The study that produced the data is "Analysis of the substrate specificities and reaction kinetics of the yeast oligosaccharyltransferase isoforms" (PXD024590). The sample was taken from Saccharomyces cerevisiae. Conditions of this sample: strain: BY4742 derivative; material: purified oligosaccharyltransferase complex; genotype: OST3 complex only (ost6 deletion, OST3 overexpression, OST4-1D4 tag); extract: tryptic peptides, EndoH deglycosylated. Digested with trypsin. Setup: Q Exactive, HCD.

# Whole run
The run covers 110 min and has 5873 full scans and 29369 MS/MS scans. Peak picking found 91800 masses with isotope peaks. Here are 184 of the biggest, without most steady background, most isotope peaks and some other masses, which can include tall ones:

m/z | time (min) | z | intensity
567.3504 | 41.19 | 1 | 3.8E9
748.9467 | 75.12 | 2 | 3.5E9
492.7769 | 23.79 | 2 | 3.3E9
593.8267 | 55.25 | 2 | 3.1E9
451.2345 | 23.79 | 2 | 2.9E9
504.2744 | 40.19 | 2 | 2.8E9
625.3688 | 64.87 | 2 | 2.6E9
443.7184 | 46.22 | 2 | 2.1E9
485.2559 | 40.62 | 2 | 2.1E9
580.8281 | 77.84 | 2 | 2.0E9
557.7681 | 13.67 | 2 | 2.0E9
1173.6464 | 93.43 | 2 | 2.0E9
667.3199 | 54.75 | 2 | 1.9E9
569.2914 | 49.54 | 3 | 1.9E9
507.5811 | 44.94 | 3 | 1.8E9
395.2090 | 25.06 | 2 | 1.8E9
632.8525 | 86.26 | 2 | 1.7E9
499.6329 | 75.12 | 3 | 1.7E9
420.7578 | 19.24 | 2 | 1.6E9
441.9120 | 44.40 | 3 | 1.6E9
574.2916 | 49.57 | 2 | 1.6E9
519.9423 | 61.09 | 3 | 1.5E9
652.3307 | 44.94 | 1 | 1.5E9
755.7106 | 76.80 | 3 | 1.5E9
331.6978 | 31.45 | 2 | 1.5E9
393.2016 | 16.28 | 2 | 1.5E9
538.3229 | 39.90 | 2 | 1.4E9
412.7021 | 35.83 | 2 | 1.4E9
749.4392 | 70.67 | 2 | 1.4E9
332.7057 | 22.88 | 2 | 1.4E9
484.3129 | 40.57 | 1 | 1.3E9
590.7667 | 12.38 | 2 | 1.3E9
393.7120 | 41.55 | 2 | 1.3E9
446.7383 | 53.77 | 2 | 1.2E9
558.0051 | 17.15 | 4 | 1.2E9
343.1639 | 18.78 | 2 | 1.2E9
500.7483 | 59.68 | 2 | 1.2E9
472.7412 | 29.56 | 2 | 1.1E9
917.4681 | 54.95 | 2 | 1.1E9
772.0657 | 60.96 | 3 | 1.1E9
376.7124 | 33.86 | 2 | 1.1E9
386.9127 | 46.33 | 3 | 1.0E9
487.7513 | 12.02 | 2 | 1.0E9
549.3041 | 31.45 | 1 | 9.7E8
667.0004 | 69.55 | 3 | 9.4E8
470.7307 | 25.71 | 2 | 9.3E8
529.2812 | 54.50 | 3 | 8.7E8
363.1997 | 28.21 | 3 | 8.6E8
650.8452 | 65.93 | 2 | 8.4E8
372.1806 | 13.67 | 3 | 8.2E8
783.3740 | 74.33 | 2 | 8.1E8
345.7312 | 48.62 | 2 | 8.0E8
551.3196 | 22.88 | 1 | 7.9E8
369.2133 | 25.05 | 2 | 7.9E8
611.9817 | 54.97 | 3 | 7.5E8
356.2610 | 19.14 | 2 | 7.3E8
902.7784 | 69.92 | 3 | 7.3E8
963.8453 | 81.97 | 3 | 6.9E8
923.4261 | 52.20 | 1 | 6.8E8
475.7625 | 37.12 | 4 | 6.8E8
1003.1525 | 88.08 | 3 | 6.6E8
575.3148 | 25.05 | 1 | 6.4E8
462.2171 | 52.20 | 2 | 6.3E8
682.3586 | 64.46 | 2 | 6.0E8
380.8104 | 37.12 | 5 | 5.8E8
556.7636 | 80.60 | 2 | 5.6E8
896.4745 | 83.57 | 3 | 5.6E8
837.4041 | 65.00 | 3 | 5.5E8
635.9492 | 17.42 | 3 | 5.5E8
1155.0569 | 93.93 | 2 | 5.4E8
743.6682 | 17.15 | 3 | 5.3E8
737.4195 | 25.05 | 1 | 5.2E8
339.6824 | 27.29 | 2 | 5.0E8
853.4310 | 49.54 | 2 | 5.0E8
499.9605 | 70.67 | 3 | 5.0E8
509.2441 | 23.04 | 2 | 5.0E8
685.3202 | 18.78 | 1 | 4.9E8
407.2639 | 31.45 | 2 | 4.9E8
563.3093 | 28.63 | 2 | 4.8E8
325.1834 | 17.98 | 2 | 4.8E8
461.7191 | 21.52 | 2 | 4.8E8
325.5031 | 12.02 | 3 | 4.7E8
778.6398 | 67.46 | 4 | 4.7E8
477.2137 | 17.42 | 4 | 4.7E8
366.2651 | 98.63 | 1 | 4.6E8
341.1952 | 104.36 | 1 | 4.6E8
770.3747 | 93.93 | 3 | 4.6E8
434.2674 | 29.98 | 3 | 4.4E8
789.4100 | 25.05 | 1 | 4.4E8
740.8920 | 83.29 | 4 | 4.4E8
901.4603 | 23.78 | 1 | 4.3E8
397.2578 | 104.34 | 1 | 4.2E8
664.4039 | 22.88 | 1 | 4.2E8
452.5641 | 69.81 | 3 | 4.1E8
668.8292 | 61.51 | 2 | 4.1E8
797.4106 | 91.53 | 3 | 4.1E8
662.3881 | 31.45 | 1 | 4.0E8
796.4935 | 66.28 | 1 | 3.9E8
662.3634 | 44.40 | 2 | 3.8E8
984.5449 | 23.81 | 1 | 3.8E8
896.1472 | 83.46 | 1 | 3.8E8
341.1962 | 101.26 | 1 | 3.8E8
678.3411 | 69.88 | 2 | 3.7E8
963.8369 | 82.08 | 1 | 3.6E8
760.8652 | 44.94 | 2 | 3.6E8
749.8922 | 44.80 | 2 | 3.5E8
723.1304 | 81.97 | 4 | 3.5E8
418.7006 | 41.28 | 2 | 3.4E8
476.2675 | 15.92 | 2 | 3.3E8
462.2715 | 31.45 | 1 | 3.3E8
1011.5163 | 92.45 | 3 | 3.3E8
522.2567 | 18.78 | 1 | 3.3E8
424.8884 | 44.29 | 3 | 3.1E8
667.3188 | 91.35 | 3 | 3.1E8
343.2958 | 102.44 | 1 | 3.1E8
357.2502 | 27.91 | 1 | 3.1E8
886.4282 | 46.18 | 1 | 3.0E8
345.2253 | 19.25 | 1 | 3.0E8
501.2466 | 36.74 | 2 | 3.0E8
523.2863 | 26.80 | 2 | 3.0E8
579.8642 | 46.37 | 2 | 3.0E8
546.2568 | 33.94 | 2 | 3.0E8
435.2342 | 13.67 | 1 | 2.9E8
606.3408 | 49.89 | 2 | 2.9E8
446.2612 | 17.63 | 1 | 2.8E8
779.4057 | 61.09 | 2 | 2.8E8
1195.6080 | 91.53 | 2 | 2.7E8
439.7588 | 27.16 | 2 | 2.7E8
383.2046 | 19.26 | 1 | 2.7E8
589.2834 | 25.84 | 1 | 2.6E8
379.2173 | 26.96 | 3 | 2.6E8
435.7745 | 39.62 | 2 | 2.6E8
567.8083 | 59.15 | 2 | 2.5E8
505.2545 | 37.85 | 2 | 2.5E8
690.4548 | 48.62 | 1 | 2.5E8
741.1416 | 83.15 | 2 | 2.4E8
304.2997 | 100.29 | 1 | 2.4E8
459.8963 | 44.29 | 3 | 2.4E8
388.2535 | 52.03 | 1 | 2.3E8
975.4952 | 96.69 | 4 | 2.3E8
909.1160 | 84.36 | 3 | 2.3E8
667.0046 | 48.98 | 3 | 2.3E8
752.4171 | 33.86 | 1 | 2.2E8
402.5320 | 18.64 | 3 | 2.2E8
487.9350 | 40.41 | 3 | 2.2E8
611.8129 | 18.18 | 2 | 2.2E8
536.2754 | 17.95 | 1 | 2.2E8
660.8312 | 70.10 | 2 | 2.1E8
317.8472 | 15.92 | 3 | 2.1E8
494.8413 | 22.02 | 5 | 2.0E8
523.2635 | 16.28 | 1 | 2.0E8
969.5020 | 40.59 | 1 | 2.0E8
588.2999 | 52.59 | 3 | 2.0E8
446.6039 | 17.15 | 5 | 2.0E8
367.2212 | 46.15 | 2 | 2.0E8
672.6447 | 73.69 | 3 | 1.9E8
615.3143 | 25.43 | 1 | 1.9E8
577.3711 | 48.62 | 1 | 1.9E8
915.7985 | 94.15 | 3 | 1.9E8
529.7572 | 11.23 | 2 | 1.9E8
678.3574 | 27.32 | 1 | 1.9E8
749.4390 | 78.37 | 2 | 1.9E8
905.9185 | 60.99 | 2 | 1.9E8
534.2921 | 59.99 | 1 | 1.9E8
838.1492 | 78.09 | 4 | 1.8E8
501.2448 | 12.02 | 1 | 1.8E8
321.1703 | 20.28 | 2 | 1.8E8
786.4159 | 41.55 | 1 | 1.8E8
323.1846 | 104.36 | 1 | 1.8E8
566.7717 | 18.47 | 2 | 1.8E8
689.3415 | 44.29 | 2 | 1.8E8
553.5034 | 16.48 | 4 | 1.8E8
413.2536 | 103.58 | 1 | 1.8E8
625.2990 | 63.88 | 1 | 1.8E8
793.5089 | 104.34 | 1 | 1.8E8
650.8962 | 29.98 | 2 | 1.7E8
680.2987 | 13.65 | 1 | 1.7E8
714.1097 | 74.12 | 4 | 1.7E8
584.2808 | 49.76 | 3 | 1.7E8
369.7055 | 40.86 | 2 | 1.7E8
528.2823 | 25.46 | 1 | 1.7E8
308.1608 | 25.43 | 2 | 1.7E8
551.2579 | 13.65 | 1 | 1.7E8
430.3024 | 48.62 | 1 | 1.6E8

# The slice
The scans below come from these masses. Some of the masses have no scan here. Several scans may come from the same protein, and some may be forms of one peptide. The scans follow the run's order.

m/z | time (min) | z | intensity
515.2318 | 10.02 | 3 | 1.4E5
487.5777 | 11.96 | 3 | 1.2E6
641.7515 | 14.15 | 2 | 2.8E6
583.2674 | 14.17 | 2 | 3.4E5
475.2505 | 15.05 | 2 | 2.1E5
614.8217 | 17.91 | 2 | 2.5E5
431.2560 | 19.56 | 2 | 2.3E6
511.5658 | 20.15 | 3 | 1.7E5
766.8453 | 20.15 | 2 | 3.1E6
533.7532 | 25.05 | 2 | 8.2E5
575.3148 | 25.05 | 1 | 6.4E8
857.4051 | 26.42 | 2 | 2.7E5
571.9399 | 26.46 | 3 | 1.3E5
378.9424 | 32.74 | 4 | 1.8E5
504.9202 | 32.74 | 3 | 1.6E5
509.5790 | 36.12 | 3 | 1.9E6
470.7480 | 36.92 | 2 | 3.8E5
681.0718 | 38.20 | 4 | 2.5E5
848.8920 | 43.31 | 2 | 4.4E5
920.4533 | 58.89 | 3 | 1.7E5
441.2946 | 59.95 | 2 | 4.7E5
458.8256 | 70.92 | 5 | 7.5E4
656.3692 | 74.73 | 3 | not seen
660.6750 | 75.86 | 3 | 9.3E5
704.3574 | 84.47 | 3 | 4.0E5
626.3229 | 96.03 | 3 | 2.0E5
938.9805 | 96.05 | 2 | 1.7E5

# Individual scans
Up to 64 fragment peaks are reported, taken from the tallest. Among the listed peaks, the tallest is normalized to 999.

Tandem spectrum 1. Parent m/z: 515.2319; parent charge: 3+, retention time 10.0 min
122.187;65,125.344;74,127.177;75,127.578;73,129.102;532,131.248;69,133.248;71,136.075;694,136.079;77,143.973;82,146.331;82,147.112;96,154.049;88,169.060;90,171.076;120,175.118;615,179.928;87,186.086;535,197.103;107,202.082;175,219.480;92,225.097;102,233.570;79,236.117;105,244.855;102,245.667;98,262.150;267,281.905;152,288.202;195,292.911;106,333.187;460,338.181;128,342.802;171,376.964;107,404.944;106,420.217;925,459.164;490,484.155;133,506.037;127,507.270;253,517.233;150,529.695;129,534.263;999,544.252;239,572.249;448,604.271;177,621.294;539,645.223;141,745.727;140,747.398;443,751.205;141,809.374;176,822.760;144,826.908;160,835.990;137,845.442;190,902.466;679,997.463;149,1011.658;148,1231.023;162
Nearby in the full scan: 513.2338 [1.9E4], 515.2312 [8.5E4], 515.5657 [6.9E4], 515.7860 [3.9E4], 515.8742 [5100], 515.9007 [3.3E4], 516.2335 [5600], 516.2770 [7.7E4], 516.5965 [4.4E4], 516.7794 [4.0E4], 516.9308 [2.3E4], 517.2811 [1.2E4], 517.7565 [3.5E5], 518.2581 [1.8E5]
Best match: SM(ox)SHIYSTSNSASR
Assignment confidence: 0.98
Fragment matches: [(534.26, "y5+"), (420.22, "y4+"), (136.08, "Imm-Y"), (175.12, "y1+"), (621.29, "y6+"), (459.16, "b4+"), (333.19, "y3+"), (572.25, "b5+"), (262.15, "y2+"), (544.25, "a5+"), (604.27, "y6-NH3+"), (809.37, "y8+"), (202.08, "internal SN"), (517.23, "y5-NH3+"), (338.18, "internal SHI"), (171.08, "b2-CH4SO+"), (197.10, "internal SH-CO"), (225.10, "internal SH")]

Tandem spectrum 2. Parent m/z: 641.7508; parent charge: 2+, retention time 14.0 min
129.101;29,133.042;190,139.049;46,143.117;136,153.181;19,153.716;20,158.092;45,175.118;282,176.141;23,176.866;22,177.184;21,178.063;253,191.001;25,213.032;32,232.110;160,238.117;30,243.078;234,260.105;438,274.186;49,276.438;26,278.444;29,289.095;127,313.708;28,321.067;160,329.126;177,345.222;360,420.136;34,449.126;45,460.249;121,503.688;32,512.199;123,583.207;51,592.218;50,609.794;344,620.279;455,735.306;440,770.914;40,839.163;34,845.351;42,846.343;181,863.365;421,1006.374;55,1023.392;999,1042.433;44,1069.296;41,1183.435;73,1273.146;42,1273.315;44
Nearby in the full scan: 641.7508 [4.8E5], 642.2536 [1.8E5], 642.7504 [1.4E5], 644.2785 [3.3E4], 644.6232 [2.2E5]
Best match: VC(cam)C(cam)QDC(cam)DAVR
Assignment confidence: 0.99
Fragment matches: [(1023.39, "y8+"), (620.28, "y5+"), (735.31, "y6+"), (260.11, "b2+"), (863.37, "y7+"), (345.22, "y3+"), (175.12, "y1+"), (133.04, "Imm-C(cam)"), (846.34, "y7-NH3+"), (232.11, "a2+"), (321.07, "internal C(cam)C(cam)"), (289.10, "internal C(cam)Q"), (512.20, "y8++"), (460.25, "y4+"), (1006.37, "y8-NH3+"), (583.21, "y9-H2O++"), (592.22, "y9++"), (274.19, "y2+"), (449.13, "internal C(cam)C(cam)Q"), (158.09, "y1-NH3+"), (845.35, "y7-H2O+"), (420.14, "b3+"), (503.69, "y8-NH3++")]

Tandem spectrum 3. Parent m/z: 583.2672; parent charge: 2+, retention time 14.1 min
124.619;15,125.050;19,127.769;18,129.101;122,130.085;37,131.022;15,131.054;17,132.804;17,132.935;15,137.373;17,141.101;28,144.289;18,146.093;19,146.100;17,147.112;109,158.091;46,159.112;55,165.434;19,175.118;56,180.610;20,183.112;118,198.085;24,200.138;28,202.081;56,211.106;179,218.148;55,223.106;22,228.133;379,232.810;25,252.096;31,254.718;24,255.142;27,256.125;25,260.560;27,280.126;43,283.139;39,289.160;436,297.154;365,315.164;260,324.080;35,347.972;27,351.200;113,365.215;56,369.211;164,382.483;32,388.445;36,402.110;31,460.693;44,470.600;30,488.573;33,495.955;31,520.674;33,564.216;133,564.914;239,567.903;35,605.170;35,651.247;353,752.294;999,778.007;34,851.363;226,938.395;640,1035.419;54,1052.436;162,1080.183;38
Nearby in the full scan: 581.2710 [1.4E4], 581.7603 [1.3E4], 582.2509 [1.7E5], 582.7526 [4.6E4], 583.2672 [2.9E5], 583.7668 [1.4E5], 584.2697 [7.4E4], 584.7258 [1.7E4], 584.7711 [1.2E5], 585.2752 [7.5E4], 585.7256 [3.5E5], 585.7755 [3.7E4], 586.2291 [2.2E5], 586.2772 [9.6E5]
Best match: INSVTSC(cam)DGGR
Assignment confidence: 0.99
Fragment matches: [(752.29, "y7+"), (938.40, "y9+"), (289.16, "y3+"), (228.13, "b2+"), (297.15, "b3-H2O+"), (651.25, "y6+"), (315.16, "b3+"), (851.36, "y8+"), (211.11, "b2-NH3+"), (1052.44, "y10+"), (564.22, "y5+"), (175.12, "y1+"), (202.08, "internal NS"), (158.09, "y1-NH3+"), (460.69, "y9-H2O++"), (200.14, "a2+")]

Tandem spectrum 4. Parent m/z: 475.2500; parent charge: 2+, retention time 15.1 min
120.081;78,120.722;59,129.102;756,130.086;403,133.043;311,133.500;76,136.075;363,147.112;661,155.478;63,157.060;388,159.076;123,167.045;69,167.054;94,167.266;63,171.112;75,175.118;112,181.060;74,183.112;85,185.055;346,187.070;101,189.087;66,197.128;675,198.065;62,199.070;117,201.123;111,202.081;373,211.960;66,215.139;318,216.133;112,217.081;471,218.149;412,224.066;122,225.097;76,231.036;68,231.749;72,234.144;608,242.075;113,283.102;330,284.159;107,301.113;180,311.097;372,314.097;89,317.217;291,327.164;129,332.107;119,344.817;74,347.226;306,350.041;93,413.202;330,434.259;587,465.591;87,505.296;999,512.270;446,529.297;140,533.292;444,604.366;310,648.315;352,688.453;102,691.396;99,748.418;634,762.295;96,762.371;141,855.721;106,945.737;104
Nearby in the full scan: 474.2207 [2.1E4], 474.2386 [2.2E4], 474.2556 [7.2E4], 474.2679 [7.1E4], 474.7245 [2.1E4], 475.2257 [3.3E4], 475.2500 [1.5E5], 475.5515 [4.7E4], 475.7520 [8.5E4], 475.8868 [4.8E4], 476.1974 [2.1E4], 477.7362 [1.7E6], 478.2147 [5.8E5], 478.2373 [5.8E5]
Best match: SNGSVASLSK
Assignment confidence: 0.99
Fragment matches: [(505.30, "y5+"), (129.10, "y1-H2O+"), (147.11, "y1+"), (748.42, "y8+"), (234.14, "y2+"), (434.26, "y4+"), (130.09, "y1-NH3+"), (202.08, "b2+"), (185.06, "b2-NH3+"), (604.37, "y6+"), (347.23, "y3+"), (242.08, "b3-NH3+"), (216.13, "y2-H2O+"), (691.40, "y7+")]

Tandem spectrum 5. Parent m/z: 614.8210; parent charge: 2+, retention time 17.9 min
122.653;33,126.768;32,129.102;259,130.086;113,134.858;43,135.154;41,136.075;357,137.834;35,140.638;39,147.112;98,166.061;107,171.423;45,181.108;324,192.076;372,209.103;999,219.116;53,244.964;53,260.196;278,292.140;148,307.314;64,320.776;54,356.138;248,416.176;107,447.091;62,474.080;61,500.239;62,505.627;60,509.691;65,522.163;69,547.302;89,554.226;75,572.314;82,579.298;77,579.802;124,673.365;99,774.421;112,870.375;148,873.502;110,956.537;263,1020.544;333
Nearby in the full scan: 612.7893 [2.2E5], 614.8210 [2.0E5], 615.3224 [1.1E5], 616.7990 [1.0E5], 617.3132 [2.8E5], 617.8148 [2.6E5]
Best match: AHM(ox)VNTEAVIK
Assignment confidence: 0.99
Fragment matches: [(209.10, "b2+"), (1020.54, "y9+"), (181.11, "a2+"), (260.20, "y2+"), (956.54, "y9-CH4SO+"), (129.10, "y1-H2O+"), (356.14, "b3+"), (870.38, "b8+"), (292.14, "b3-CH4SO+"), (130.09, "y1-NH3+"), (873.50, "y8+"), (416.18, "internal NTEA"), (147.11, "y1+"), (547.30, "y10-CH4SO++"), (579.30, "y10++")]

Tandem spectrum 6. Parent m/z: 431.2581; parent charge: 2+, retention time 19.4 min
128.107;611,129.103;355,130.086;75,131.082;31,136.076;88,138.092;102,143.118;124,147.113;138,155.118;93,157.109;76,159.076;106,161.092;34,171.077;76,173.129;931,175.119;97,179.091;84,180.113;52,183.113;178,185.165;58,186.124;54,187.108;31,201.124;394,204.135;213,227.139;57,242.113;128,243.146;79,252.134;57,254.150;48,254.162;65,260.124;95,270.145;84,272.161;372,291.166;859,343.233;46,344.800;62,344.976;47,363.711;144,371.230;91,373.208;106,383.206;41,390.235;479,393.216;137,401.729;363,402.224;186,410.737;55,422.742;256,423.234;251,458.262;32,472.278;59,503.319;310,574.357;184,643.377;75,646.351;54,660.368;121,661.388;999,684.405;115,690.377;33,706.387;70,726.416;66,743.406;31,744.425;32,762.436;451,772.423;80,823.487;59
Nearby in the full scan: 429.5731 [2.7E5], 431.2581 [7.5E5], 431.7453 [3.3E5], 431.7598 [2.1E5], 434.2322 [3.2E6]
Best match: VTSALVSGK
Assignment confidence: 0.99
Fragment matches: [(661.39, "y7+"), (173.13, "a2+"), (291.17, "y3+"), (390.24, "y4+"), (762.44, "y8+"), (201.12, "b2+"), (272.16, "internal SAL"), (129.10, "y1-H2O+"), (503.32, "y5+"), (422.74, "prec-NH3++"), (204.14, "y2+"), (574.36, "y6+"), (183.11, "b2-H2O+"), (147.11, "y1+"), (242.11, "internal TSA-H2O"), (159.08, "internal SA"), (373.21, "y4-NH3+"), (260.12, "internal TSA"), (371.23, "internal SALV"), (270.15, "b3-H2O+"), (130.09, "y1-NH3+"), (643.38, "y7-H2O+"), (472.28, "b5+"), (186.12, "y2-H2O+"), (254.15, "internal SAL-H2O"), (744.43, "y8-H2O+"), (187.11, "y2-NH3+"), (131.08, "internal SA-CO")]

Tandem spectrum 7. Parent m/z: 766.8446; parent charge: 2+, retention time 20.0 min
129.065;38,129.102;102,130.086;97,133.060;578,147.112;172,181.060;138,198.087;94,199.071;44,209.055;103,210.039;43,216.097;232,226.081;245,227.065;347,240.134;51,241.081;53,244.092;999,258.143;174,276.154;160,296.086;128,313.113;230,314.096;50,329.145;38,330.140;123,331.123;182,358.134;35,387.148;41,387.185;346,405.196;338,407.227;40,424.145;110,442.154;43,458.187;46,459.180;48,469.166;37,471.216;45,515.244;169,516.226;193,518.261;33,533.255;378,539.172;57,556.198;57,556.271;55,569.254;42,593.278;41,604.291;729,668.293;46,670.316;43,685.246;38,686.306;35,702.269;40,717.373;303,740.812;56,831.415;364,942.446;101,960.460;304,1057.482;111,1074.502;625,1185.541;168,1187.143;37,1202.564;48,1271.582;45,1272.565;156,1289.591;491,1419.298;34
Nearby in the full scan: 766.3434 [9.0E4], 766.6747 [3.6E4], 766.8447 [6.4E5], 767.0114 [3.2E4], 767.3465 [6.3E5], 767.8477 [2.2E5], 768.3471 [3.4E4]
Best match: DQSQNENLAQEEK
Assignment confidence: 0.99
Fragment matches: [(244.09, "b2+"), (604.29, "y5+"), (1074.50, "y9+"), (1289.59, "y11+"), (533.26, "y4+"), (831.42, "y7+"), (227.07, "b2-NH3+"), (387.19, "y3-H2O+"), (405.20, "y3+"), (960.46, "y8+"), (717.37, "y6+"), (226.08, "b2-H2O+"), (216.10, "a2+"), (313.11, "b3-H2O+"), (516.23, "y4-NH3+"), (331.12, "b3+"), (258.14, "y2-H2O+"), (147.11, "y1+"), (515.24, "y4-H2O+"), (1185.54, "y10-NH3+"), (276.15, "y2+"), (1272.57, "y11-NH3+"), (330.14, "internal SQN"), (1057.48, "y9-NH3+"), (129.10, "y1-H2O+"), (942.45, "y8-H2O+"), (130.09, "y1-NH3+"), (556.20, "b5-NH3+"), (314.10, "b3-NH3+"), (1202.56, "y10+"), (459.18, "b4+"), (458.19, "internal AQEE"), (471.22, "internal NENL"), (1271.58, "y11-H2O+"), (442.15, "b4-NH3+"), (387.15, "internal QEE"), (702.27, "b6+"), (329.15, "internal AQE"), (685.25, "b6-NH3+"), (358.13, "internal NEN")]

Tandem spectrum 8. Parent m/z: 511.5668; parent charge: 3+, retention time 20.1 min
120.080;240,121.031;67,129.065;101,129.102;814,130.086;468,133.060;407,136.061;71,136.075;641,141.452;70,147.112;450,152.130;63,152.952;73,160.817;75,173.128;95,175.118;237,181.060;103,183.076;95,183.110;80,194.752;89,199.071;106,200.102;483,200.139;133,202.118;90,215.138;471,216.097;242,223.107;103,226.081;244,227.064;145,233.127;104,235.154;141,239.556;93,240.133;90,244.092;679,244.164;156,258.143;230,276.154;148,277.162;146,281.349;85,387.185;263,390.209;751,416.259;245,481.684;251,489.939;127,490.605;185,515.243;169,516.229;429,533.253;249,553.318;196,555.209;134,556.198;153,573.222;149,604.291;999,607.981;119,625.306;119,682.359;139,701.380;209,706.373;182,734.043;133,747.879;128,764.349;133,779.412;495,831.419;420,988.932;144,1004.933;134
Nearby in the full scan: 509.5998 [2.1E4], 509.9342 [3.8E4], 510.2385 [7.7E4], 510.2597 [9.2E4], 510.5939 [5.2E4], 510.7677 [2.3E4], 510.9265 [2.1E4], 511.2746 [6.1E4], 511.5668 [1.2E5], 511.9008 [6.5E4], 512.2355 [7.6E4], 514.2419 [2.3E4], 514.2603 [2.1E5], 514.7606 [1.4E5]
Same neutral mass as scan 7, in a different charge state and at about the same time. The peaks in common include that scan's b2+, y1+, y2+, y4+, y5+ and y7+.
Best match: DQSQNENLAQEEK
Assignment confidence: 0.99
Fragment matches: [(604.29, "y5+"), (129.10, "y1-H2O+"), (244.09, "b2+"), (130.09, "y1-NH3+"), (147.11, "y1+"), (516.23, "y4-NH3+"), (831.42, "y7+"), (387.19, "y3-H2O+"), (533.25, "y4+"), (226.08, "b2-H2O+"), (216.10, "a2+"), (258.14, "y2-H2O+"), (515.24, "y4-H2O+"), (556.20, "b5-NH3+"), (573.22, "b5+"), (276.15, "y2+"), (227.06, "b2-NH3+"), (555.21, "b5-H2O+")]

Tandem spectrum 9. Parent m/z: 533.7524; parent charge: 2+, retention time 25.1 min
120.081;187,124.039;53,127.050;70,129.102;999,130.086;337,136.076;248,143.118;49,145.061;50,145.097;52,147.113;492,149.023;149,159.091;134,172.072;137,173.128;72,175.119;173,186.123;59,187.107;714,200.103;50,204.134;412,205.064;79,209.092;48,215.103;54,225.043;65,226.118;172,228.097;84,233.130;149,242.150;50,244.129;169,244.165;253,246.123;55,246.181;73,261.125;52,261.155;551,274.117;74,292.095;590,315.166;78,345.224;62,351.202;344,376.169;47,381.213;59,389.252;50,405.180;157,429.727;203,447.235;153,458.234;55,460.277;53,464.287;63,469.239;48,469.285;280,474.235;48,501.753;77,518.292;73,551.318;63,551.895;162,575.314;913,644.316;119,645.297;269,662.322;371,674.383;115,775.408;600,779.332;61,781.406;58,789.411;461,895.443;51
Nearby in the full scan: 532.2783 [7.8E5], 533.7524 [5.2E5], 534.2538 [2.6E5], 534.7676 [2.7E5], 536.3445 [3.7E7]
Best match: SGM(ox)LQSWNK
Assignment confidence: 0.99
Fragment matches: [(129.10, "y1-H2O+"), (775.41, "y6+"), (292.10, "b3+"), (261.16, "y2+"), (147.11, "y1+"), (662.32, "y5+"), (130.09, "y1-NH3+"), (645.30, "y5-NH3+"), (244.13, "y2-NH3+"), (405.18, "b4+"), (447.24, "y3+"), (159.09, "Imm-W"), (644.32, "y5-H2O+"), (228.10, "b3-CH4SO+"), (501.75, "prec-CH4SO++"), (127.05, "b2-H2O+"), (145.06, "b2+"), (469.24, "b5-CH4SO+")]

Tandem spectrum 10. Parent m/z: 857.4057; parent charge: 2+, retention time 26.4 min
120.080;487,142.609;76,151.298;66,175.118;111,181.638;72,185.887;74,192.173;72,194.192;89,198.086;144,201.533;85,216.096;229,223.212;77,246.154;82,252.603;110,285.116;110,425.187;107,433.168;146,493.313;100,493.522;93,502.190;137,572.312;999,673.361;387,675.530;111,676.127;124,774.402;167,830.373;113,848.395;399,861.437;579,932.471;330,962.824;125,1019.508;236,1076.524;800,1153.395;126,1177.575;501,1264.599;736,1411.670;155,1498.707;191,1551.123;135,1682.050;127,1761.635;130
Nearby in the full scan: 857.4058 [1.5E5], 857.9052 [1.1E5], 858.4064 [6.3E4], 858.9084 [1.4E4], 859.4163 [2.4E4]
Best match: QSSFSTGSASTTPTQAR
Assignment confidence: 0.99
Fragment matches: [(572.31, "y5+"), (1076.52, "y11+"), (1264.60, "y13+"), (861.44, "y8+"), (1177.58, "y12+"), (120.08, "Imm-F"), (848.40, "prec-H2O++"), (673.36, "y6+"), (932.47, "y9+"), (1019.51, "y10+"), (216.10, "b2+"), (1498.71, "y15+"), (774.40, "y7+"), (1411.67, "y14+"), (433.17, "b4-NH3+"), (198.09, "b2-H2O+"), (175.12, "y1+"), (285.12, "b3-H2O+"), (246.15, "y2+")]

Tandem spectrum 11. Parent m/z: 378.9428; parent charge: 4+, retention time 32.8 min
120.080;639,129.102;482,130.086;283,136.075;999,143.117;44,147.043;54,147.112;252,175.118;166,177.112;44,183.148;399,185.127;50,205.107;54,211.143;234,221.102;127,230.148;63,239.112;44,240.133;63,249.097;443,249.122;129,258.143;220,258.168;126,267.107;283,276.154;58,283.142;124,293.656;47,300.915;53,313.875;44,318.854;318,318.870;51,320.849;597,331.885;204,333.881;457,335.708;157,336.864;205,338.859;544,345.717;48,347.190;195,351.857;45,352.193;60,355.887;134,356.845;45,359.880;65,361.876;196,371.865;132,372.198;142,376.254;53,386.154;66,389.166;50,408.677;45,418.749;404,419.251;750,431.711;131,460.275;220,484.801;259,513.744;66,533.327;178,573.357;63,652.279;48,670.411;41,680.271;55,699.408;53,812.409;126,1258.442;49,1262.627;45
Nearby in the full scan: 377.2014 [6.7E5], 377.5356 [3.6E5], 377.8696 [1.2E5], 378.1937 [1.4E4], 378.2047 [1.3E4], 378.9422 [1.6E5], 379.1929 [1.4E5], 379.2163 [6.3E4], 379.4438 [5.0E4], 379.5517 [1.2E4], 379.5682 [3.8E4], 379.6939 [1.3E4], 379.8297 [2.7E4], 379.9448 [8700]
Best match: YFEHEHPLLAEK
Assignment confidence: 0.99
Fragment matches: [(136.08, "Imm-Y"), (120.08, "Imm-F"), (129.10, "y1-H2O+"), (130.09, "y1-NH3+"), (147.11, "y1+"), (258.14, "y2-H2O+"), (460.28, "y4+"), (347.19, "y3+"), (335.71, "y6++"), (283.14, "a2+"), (573.36, "y5+"), (276.15, "y2+"), (670.41, "y6+")]

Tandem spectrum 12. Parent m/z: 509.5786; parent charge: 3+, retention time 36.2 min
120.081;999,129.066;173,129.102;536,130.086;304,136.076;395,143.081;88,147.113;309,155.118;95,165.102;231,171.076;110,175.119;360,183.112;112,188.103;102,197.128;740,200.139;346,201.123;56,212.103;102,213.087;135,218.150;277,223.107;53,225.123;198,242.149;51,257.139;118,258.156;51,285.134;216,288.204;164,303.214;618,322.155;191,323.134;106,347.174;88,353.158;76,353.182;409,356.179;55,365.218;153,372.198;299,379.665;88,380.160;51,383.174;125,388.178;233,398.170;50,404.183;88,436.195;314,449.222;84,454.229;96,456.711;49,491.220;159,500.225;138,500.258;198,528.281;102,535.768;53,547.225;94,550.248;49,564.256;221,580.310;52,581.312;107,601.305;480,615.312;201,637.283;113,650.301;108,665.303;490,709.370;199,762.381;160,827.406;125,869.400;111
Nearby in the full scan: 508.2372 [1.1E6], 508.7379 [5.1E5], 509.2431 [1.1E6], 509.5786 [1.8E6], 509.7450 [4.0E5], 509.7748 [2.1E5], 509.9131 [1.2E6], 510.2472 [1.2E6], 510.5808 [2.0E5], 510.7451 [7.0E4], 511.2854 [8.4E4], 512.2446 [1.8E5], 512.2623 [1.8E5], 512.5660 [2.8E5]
Best match: NTHFHQFSYFAK
Assignment confidence: 0.99
Fragment matches: [(120.08, "Imm-F"), (129.10, "y1-H2O+"), (136.08, "Imm-Y"), (200.14, "y2-H2O+"), (147.11, "y1+"), (130.09, "y1-NH3+"), (218.15, "y2+"), (615.31, "y5+"), (762.38, "y6+"), (491.22, "b8-H2O++"), (365.22, "y3+"), (500.23, "b4+"), (383.17, "b6++"), (637.28, "b5+"), (183.11, "y3++"), (188.10, "a2+"), (528.28, "y4+"), (353.16, "b3+"), (201.12, "y2-NH3+"), (380.16, "internal FSY-H2O"), (398.17, "internal FSY"), (550.25, "internal HFHQ"), (456.71, "b7++")]

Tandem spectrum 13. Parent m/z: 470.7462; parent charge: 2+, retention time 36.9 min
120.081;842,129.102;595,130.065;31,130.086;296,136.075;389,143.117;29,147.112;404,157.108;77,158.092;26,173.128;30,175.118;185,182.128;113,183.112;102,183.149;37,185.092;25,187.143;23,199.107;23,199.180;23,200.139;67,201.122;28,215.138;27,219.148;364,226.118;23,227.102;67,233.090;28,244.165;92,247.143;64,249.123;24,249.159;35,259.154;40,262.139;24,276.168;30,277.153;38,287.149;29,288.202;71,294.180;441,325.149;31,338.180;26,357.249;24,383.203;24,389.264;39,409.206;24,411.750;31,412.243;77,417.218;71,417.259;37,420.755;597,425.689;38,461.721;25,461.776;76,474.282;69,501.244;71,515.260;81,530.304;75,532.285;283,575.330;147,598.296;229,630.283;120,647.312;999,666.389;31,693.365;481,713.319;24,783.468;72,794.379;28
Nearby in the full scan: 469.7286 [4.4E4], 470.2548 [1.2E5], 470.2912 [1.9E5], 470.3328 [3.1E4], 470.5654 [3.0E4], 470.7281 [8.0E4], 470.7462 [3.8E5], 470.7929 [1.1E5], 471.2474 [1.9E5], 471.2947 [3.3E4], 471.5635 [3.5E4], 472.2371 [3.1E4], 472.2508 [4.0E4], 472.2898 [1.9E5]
Best match: RFIDDFK
Assignment confidence: 0.70
Next best: none of these (confidence 0.30)
Fragment matches: [(647.31, "b5+"), (120.08, "Imm-F"), (129.10, "y1-H2O+"), (294.18, "y2+"), (147.11, "y1+"), (130.09, "y1-NH3+"), (532.29, "b4+"), (630.28, "b5-NH3+"), (515.26, "b4-NH3+"), (389.26, "a3+"), (277.15, "y2-NH3+"), (417.26, "b3+"), (276.17, "y2-H2O+"), (287.15, "b2-NH3+"), (794.38, "b6+"), (409.21, "y3+")]

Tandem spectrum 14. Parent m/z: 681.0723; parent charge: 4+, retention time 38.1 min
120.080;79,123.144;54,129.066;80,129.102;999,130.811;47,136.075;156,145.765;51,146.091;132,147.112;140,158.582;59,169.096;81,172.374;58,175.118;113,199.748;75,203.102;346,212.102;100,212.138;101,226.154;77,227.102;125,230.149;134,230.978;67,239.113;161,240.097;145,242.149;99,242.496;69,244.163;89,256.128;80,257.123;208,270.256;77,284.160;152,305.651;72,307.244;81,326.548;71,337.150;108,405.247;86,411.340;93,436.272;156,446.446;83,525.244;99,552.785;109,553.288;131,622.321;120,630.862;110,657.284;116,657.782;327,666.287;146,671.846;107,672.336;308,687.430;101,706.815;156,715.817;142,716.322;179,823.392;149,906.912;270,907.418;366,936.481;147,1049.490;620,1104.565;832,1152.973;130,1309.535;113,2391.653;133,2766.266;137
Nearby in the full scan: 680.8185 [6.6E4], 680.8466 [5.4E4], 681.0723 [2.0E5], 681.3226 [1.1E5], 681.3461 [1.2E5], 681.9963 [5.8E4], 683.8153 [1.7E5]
Best match: KYIGDHPDC(cam)SGTVIQPEYNTSNPK picked at isotope +1
Assignment confidence: 0.90
Fragment matches: [(129.10, "y1-H2O+"), (1049.49, "y9+"), (907.42, "prec+++"), (657.78, "b12-NH3++"), (716.32, "b13++ iso1"), (706.82, "b13-H2O++"), (136.08, "Imm-Y"), (823.39, "y7+"), (666.29, "b12++"), (715.82, "b13++"), (147.11, "y1+"), (657.28, "b12-H2O++"), (525.24, "y9++"), (244.16, "y2+"), (405.25, "b3+"), (226.15, "y2-H2O+")]

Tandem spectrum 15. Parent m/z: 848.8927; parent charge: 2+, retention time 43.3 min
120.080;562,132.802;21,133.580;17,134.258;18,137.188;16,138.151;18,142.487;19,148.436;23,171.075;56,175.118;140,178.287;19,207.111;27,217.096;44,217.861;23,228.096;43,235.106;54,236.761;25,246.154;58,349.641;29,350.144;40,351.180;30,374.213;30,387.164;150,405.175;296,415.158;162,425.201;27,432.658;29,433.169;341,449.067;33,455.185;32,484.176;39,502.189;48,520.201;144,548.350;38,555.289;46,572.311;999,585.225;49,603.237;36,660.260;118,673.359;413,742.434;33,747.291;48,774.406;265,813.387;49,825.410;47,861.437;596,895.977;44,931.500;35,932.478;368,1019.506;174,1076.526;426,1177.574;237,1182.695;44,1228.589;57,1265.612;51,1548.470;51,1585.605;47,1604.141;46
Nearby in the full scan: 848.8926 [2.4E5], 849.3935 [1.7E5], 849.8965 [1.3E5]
Relative to scan 10, the neutral mass is about 17.03 Da lighter. Shared peaks include that scan's y5+, y6+, y7+, y8+, y9+, y10+, y11+ and y12+.
Best match: (pyro)-QSSFSTGSASTTPTQAR
Assignment confidence: 0.99
Fragment matches: [(572.31, "y5+"), (861.44, "y8+"), (120.08, "Imm-F"), (1076.53, "y11+"), (673.36, "y6+"), (932.48, "y9+"), (433.17, "b4+"), (405.18, "a4+"), (774.41, "y7+"), (1177.57, "y12+"), (1019.51, "y10+"), (415.16, "b4-H2O+"), (520.20, "b5+"), (175.12, "y1+"), (660.26, "b7-H2O+"), (246.15, "y2+"), (171.08, "a2+"), (235.11, "internal SF"), (747.29, "b8-H2O+"), (502.19, "b5-H2O+"), (555.29, "y5-NH3+"), (217.10, "internal SF-H2O"), (603.24, "b6-H2O+"), (374.21, "y3+"), (207.11, "internal SF-CO")]

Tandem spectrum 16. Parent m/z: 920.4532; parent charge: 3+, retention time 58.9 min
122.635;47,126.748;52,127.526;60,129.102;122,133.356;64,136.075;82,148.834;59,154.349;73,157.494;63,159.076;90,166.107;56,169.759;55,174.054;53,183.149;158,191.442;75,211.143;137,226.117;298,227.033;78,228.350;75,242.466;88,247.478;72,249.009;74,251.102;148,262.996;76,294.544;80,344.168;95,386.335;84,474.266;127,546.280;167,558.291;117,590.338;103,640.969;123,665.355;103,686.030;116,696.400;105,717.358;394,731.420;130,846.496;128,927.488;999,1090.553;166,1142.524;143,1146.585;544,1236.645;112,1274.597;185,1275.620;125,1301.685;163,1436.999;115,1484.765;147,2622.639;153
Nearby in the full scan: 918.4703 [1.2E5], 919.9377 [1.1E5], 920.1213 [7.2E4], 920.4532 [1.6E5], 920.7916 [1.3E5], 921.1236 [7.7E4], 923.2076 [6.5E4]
Best match: DYNKPVPQNM(ox)APSPIYPINEPTTR picked at isotope +1
Assignment confidence: 0.50
Next best: DYN(deam)KPVPQNM(ox)APSPIYPINEPTTR (confidence 0.05); none of these (confidence 0.45)
Deamidation and a 13C precursor both add about 1 Da.
Fragment matches under the best match: [(927.49, "y8+"), (717.36, "b6+"), (1274.60, "b11+"), (1090.55, "y9+"), (251.10, "a2+"), (1484.77, "y13+"), (474.27, "y4+"), (558.29, "internal PSPIY"), (136.08, "Imm-Y")]

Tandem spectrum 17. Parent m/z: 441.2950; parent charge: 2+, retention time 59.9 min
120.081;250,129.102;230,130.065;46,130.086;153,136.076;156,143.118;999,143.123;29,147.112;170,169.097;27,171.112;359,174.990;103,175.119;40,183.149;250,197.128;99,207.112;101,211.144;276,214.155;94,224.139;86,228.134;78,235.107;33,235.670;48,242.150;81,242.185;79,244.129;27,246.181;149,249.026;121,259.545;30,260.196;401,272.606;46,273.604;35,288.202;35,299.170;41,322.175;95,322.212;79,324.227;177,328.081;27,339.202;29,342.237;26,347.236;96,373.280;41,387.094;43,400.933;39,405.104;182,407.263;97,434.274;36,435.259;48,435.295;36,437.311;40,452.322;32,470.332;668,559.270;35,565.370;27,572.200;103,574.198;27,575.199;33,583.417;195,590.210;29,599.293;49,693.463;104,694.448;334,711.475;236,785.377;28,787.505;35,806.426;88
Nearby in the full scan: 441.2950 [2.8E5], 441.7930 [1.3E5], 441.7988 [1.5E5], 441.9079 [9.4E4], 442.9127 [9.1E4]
Best match: AVQLPILK
Assignment confidence: 0.99
Fragment matches: [(143.12, "a2+"), (470.33, "y4+"), (260.20, "y2+"), (171.11, "b2+"), (694.45, "y6-NH3+"), (211.14, "internal LP"), (183.15, "internal LP-CO"), (711.48, "y6+"), (129.10, "y1-H2O+"), (583.42, "y5+"), (324.23, "internal LPI"), (147.11, "y1+"), (130.09, "y1-NH3+"), (214.16, "internal QL-CO"), (242.15, "internal QL"), (242.19, "y2-H2O+"), (228.13, "internal VQ"), (235.67, "y4++"), (373.28, "y3+"), (299.17, "b3+"), (437.31, "internal LPIL"), (452.32, "y4-H2O+"), (339.20, "internal QLP")]

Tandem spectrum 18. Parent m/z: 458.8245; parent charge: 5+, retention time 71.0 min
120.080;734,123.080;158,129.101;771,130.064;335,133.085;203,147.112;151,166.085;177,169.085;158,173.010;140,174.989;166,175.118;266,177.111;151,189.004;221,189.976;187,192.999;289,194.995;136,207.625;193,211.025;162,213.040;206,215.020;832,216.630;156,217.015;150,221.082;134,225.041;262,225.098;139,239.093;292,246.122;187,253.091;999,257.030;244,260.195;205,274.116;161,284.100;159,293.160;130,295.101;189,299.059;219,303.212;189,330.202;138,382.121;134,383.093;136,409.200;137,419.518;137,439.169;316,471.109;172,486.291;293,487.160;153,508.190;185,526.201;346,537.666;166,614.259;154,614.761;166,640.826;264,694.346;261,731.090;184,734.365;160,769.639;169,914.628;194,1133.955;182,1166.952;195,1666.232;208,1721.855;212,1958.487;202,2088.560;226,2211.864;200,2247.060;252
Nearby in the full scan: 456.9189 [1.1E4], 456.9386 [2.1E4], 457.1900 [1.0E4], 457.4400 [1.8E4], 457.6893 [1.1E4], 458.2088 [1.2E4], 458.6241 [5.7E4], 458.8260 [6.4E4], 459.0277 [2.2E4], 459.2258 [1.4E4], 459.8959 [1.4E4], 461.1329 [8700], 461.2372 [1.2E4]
Best match: DHWSIPSWIDTEKFDEKR picked at isotope +1
Assignment confidence: 0.90
Fragment matches: [(253.09, "b2+"), (120.08, "Imm-F"), (526.20, "b4+"), (439.17, "b3+"), (175.12, "y1+"), (640.83, "y10++"), (694.35, "y5+"), (207.63, "y3-H2O++"), (303.21, "y2+"), (508.19, "b4-H2O+"), (216.63, "y3++"), (225.10, "a2+")]

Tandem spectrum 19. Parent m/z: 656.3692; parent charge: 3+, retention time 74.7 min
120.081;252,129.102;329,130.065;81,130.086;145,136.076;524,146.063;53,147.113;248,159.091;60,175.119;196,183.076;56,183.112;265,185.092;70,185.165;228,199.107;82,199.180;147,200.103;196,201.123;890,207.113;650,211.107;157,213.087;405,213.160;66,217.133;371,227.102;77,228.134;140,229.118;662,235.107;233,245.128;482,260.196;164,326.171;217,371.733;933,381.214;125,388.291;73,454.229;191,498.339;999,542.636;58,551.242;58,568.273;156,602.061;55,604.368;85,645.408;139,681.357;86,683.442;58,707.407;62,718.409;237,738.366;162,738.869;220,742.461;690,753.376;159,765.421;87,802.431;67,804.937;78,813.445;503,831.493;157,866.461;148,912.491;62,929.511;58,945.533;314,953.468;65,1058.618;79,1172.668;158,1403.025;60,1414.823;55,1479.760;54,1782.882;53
Best match: EVLPDLQNLNLNTDKLK
Assignment confidence: 0.90
Fragment matches: [(201.12, "a2+"), (229.12, "b2+"), (813.45, "y14++"), (129.10, "y1-H2O+"), (945.53, "y8+"), (147.11, "y1+"), (718.41, "y6+"), (326.17, "internal LPD"), (454.23, "internal PDLQ"), (260.20, "y2+"), (1172.67, "y10+"), (211.11, "b2-H2O+"), (831.49, "y7+"), (568.27, "internal PDLQN"), (130.09, "y1-NH3+"), (681.36, "internal PDLQNL"), (604.37, "y5+"), (1058.62, "y9+"), (804.94, "y14-NH3++"), (388.29, "y3+"), (707.41, "y12++"), (542.64, "y14+++")]

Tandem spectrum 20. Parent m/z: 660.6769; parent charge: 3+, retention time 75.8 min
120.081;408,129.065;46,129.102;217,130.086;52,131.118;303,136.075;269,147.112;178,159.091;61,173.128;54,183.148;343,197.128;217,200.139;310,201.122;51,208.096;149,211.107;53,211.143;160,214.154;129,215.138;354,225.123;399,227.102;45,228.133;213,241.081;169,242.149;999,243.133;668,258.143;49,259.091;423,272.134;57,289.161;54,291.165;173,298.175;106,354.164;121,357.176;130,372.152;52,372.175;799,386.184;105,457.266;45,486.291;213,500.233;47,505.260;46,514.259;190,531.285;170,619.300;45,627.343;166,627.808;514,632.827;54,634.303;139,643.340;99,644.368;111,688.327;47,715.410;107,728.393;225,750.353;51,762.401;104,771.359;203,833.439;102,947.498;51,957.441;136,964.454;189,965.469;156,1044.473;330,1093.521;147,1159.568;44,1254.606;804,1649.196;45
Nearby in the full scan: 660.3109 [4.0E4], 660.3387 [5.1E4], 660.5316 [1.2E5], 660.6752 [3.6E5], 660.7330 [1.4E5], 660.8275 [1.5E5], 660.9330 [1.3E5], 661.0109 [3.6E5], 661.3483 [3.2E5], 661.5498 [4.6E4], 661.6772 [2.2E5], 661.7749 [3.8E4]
Best match: IQIEEIPISWHEVDGSK
Assignment confidence: 0.99
Fragment matches: [(242.15, "b2+"), (1254.61, "y11+"), (372.18, "internal IEE"), (627.81, "y11++"), (225.12, "b2-NH3+"), (1044.47, "y9+"), (129.10, "y1-H2O+"), (771.36, "y7+"), (147.11, "y1+"), (291.17, "y3+"), (634.30, "y6+"), (957.44, "y8+"), (214.15, "a2+"), (354.16, "internal IEE-H2O"), (298.18, "internal PIS"), (386.18, "y7++"), (159.09, "Imm-W"), (130.09, "y1-NH3+"), (750.35, "internal PISWHE"), (500.23, "internal QIEE"), (505.26, "y5+")]

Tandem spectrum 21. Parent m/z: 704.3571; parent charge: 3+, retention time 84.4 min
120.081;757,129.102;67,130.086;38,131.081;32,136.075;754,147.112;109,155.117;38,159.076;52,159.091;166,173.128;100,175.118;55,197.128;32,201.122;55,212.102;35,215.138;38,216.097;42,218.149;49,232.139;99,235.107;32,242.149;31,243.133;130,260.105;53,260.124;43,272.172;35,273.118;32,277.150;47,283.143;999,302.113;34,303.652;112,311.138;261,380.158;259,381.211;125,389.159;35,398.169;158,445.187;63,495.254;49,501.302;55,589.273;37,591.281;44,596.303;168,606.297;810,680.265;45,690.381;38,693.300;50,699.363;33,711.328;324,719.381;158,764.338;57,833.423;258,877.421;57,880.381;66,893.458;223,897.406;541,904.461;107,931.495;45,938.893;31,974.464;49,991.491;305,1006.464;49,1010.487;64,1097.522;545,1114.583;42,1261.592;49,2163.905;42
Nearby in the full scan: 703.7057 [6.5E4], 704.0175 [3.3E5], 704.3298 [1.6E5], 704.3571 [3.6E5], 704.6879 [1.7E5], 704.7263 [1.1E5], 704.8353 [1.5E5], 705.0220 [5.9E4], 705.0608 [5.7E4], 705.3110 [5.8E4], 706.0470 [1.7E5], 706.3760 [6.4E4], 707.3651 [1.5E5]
Best match: VC(cam)FTQGALEISANLPNYGR picked at isotope +1
Assignment confidence: 0.90
Fragment matches: [(606.30, "y5+"), (120.08, "Imm-F"), (136.08, "Imm-Y"), (991.49, "y9+"), (833.42, "y7+"), (719.38, "y6+"), (243.13, "internal LE"), (303.65, "y5++"), (904.46, "y8+"), (173.13, "internal IS-CO"), (232.14, "y2+"), (877.42, "b8+"), (764.34, "b7+"), (175.12, "y1+"), (201.12, "internal IS"), (260.11, "b2+"), (159.08, "internal SA"), (693.30, "b6+"), (1006.46, "b9+"), (974.46, "y9-NH3+"), (215.14, "internal LE-CO"), (589.27, "y5-NH3+"), (389.16, "b3-H2O+"), (212.10, "internal PN"), (131.08, "internal SA-CO"), (273.12, "internal SAN"), (242.15, "internal GAL")]

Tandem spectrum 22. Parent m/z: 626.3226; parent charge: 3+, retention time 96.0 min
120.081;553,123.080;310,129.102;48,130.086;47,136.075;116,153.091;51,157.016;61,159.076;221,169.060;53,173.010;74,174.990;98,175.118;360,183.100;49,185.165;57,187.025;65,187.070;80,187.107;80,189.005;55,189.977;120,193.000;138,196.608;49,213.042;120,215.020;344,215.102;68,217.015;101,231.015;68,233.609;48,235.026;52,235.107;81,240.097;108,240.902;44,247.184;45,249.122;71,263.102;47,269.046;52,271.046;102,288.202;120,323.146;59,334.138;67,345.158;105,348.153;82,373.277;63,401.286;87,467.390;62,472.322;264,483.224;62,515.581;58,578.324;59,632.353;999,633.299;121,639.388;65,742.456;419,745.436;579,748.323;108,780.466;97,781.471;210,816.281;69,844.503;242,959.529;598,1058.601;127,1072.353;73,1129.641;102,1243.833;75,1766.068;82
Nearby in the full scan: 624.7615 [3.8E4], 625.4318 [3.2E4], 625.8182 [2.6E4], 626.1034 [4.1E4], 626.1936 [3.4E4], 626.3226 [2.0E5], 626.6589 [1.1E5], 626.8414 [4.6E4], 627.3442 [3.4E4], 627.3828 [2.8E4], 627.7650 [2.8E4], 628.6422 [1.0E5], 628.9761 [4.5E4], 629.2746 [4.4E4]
Best match: DAFTGQQAVDVIC(cam)AIIR
Assignment confidence: 0.99
Fragment matches: [(632.35, "y5+"), (959.53, "y8+"), (745.44, "y6+"), (120.08, "Imm-F"), (175.12, "y1+"), (472.32, "y4+"), (844.50, "y7+"), (159.08, "a2+"), (1058.60, "y9+"), (288.20, "y2+"), (748.32, "b7+"), (345.16, "internal IC(cam)A"), (1129.64, "y10+"), (401.29, "y3+"), (187.07, "b2+"), (187.11, "internal VD-CO"), (249.12, "internal FT"), (215.10, "internal VD"), (334.14, "b3+"), (169.06, "b2-H2O+")]

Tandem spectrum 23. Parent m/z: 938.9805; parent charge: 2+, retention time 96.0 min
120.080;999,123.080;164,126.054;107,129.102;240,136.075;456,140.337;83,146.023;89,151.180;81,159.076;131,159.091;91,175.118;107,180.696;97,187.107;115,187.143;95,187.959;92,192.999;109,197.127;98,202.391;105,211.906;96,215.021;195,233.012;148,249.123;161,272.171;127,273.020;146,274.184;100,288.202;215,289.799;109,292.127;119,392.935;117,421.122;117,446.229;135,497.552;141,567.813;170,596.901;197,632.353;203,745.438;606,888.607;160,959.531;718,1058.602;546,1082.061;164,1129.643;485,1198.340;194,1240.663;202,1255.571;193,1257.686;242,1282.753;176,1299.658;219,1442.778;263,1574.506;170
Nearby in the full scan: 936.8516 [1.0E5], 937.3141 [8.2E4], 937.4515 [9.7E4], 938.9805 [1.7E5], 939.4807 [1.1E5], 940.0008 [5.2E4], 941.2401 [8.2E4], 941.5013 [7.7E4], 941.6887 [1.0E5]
Same neutral mass as scan 22, at another charge and at about the same time. The peaks in common include scan 22's y1+, y2+, y5+, y6+, y8+, y9+ and y10+.
Best match: DAFTGQQAVDVIC(cam)AIIR
Assignment confidence: 0.99
Fragment matches: [(120.08, "Imm-F"), (959.53, "y8+"), (745.44, "y6+"), (1058.60, "y9+"), (1129.64, "y10+"), (1442.78, "y13+"), (1257.69, "y11+"), (288.20, "y2+"), (632.35, "y5+"), (1240.66, "y11-NH3+"), (249.12, "internal FT"), (159.08, "a2+"), (175.12, "y1+")]

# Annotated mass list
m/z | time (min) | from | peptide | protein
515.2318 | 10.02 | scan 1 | SM(ox)SHIYSTSNSASR | ROM2
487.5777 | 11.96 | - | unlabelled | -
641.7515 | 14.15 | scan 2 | VC(cam)C(cam)QDC(cam)DAVR | ERV46
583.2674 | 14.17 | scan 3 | INSVTSC(cam)DGGR | ROM2
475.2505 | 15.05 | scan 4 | SNGSVASLSK | NUP192
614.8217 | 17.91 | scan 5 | AHM(ox)VNTEAVIK | ALG5
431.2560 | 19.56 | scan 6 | VTSALVSGK | KTR3
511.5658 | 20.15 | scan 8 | DQSQNENLAQEEK | ERV46
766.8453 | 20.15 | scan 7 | DQSQNENLAQEEK | ERV46
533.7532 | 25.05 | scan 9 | SGM(ox)LQSWNK | KRE6
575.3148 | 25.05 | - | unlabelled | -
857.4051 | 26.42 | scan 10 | QSSFSTGSASTTPTQAR | ROM2
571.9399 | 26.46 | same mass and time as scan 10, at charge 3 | QSSFSTGSASTTPTQAR | ROM2
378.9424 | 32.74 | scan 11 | YFEHEHPLLAEK | ROM2
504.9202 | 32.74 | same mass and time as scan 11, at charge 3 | YFEHEHPLLAEK | ROM2
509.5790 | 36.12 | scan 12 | NTHFHQFSYFAK | ERV46
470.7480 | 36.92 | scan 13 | RFIDDFK (uncertain) | KRE6, if the peptide is right
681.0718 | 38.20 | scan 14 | KYIGDHPDC(cam)SGTVIQPEYNTSNPK picked at isotope +1 | ROM2
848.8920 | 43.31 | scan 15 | (pyro)-QSSFSTGSASTTPTQAR | ROM2
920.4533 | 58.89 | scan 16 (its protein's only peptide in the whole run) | DYNKPVPQNM(ox)APSPIYPINEPTTR picked at isotope +1 (only a guess) | SFL1, if the peptide is right (rests on one peptide)
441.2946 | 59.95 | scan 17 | AVQLPILK | NUP192
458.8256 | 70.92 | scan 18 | DHWSIPSWIDTEKFDEKR picked at isotope +1 | KTR3
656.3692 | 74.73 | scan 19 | EVLPDLQNLNLNTDKLK | NUP192
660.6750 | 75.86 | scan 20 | IQIEEIPISWHEVDGSK | ALG5
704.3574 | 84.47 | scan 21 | VC(cam)FTQGALEISANLPNYGR picked at isotope +1 | KRE6
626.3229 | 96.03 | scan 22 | DAFTGQQAVDVIC(cam)AIIR | ROM2
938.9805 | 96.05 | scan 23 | DAFTGQQAVDVIC(cam)AIIR | ROM2

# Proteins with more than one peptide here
- Scans 1, 3, 10, 11, 14, 15, 22 and 23: 6 peptides of RHO1 GDP-GTP exchange protein 2 (ROM2, P51862). These scans cover residues 144-157, 205-221, 446-462, 951-974, 1037-1047 and 1165-1176 of its 1356 residues.
- Scans 2, 7, 8 and 12: 3 peptides of ER-derived vesicles protein ERV46 (ERV46, P39727). These scans cover residues 148-170 and 296-307 of its 415 residues.
- Scans 4, 17 and 19: 3 peptides of Nucleoporin NUP192 (NUP192, P47054). These scans cover residues 27-43, 775-782 and 952-961 of its 1683 residues.
- Scans 5 and 20: 2 peptides of Dolichyl-phosphate beta-glucosyltransferase (ALG5, P40350). These scans cover residues 210-220 and 286-302 of its 334 residues.
- Scans 6 and 18: 2 peptides of Probable mannosyltransferase KTR3 (KTR3, P38130). These scans cover residues 136-144 and 153-170 of its 404 residues.
- Scans 9 and 21: 2 peptides of Beta-glucan synthesis-associated protein KRE6 (KRE6, P32486). These scans cover residues 393-420 of its 720 residues. Scan 13 may belong here too.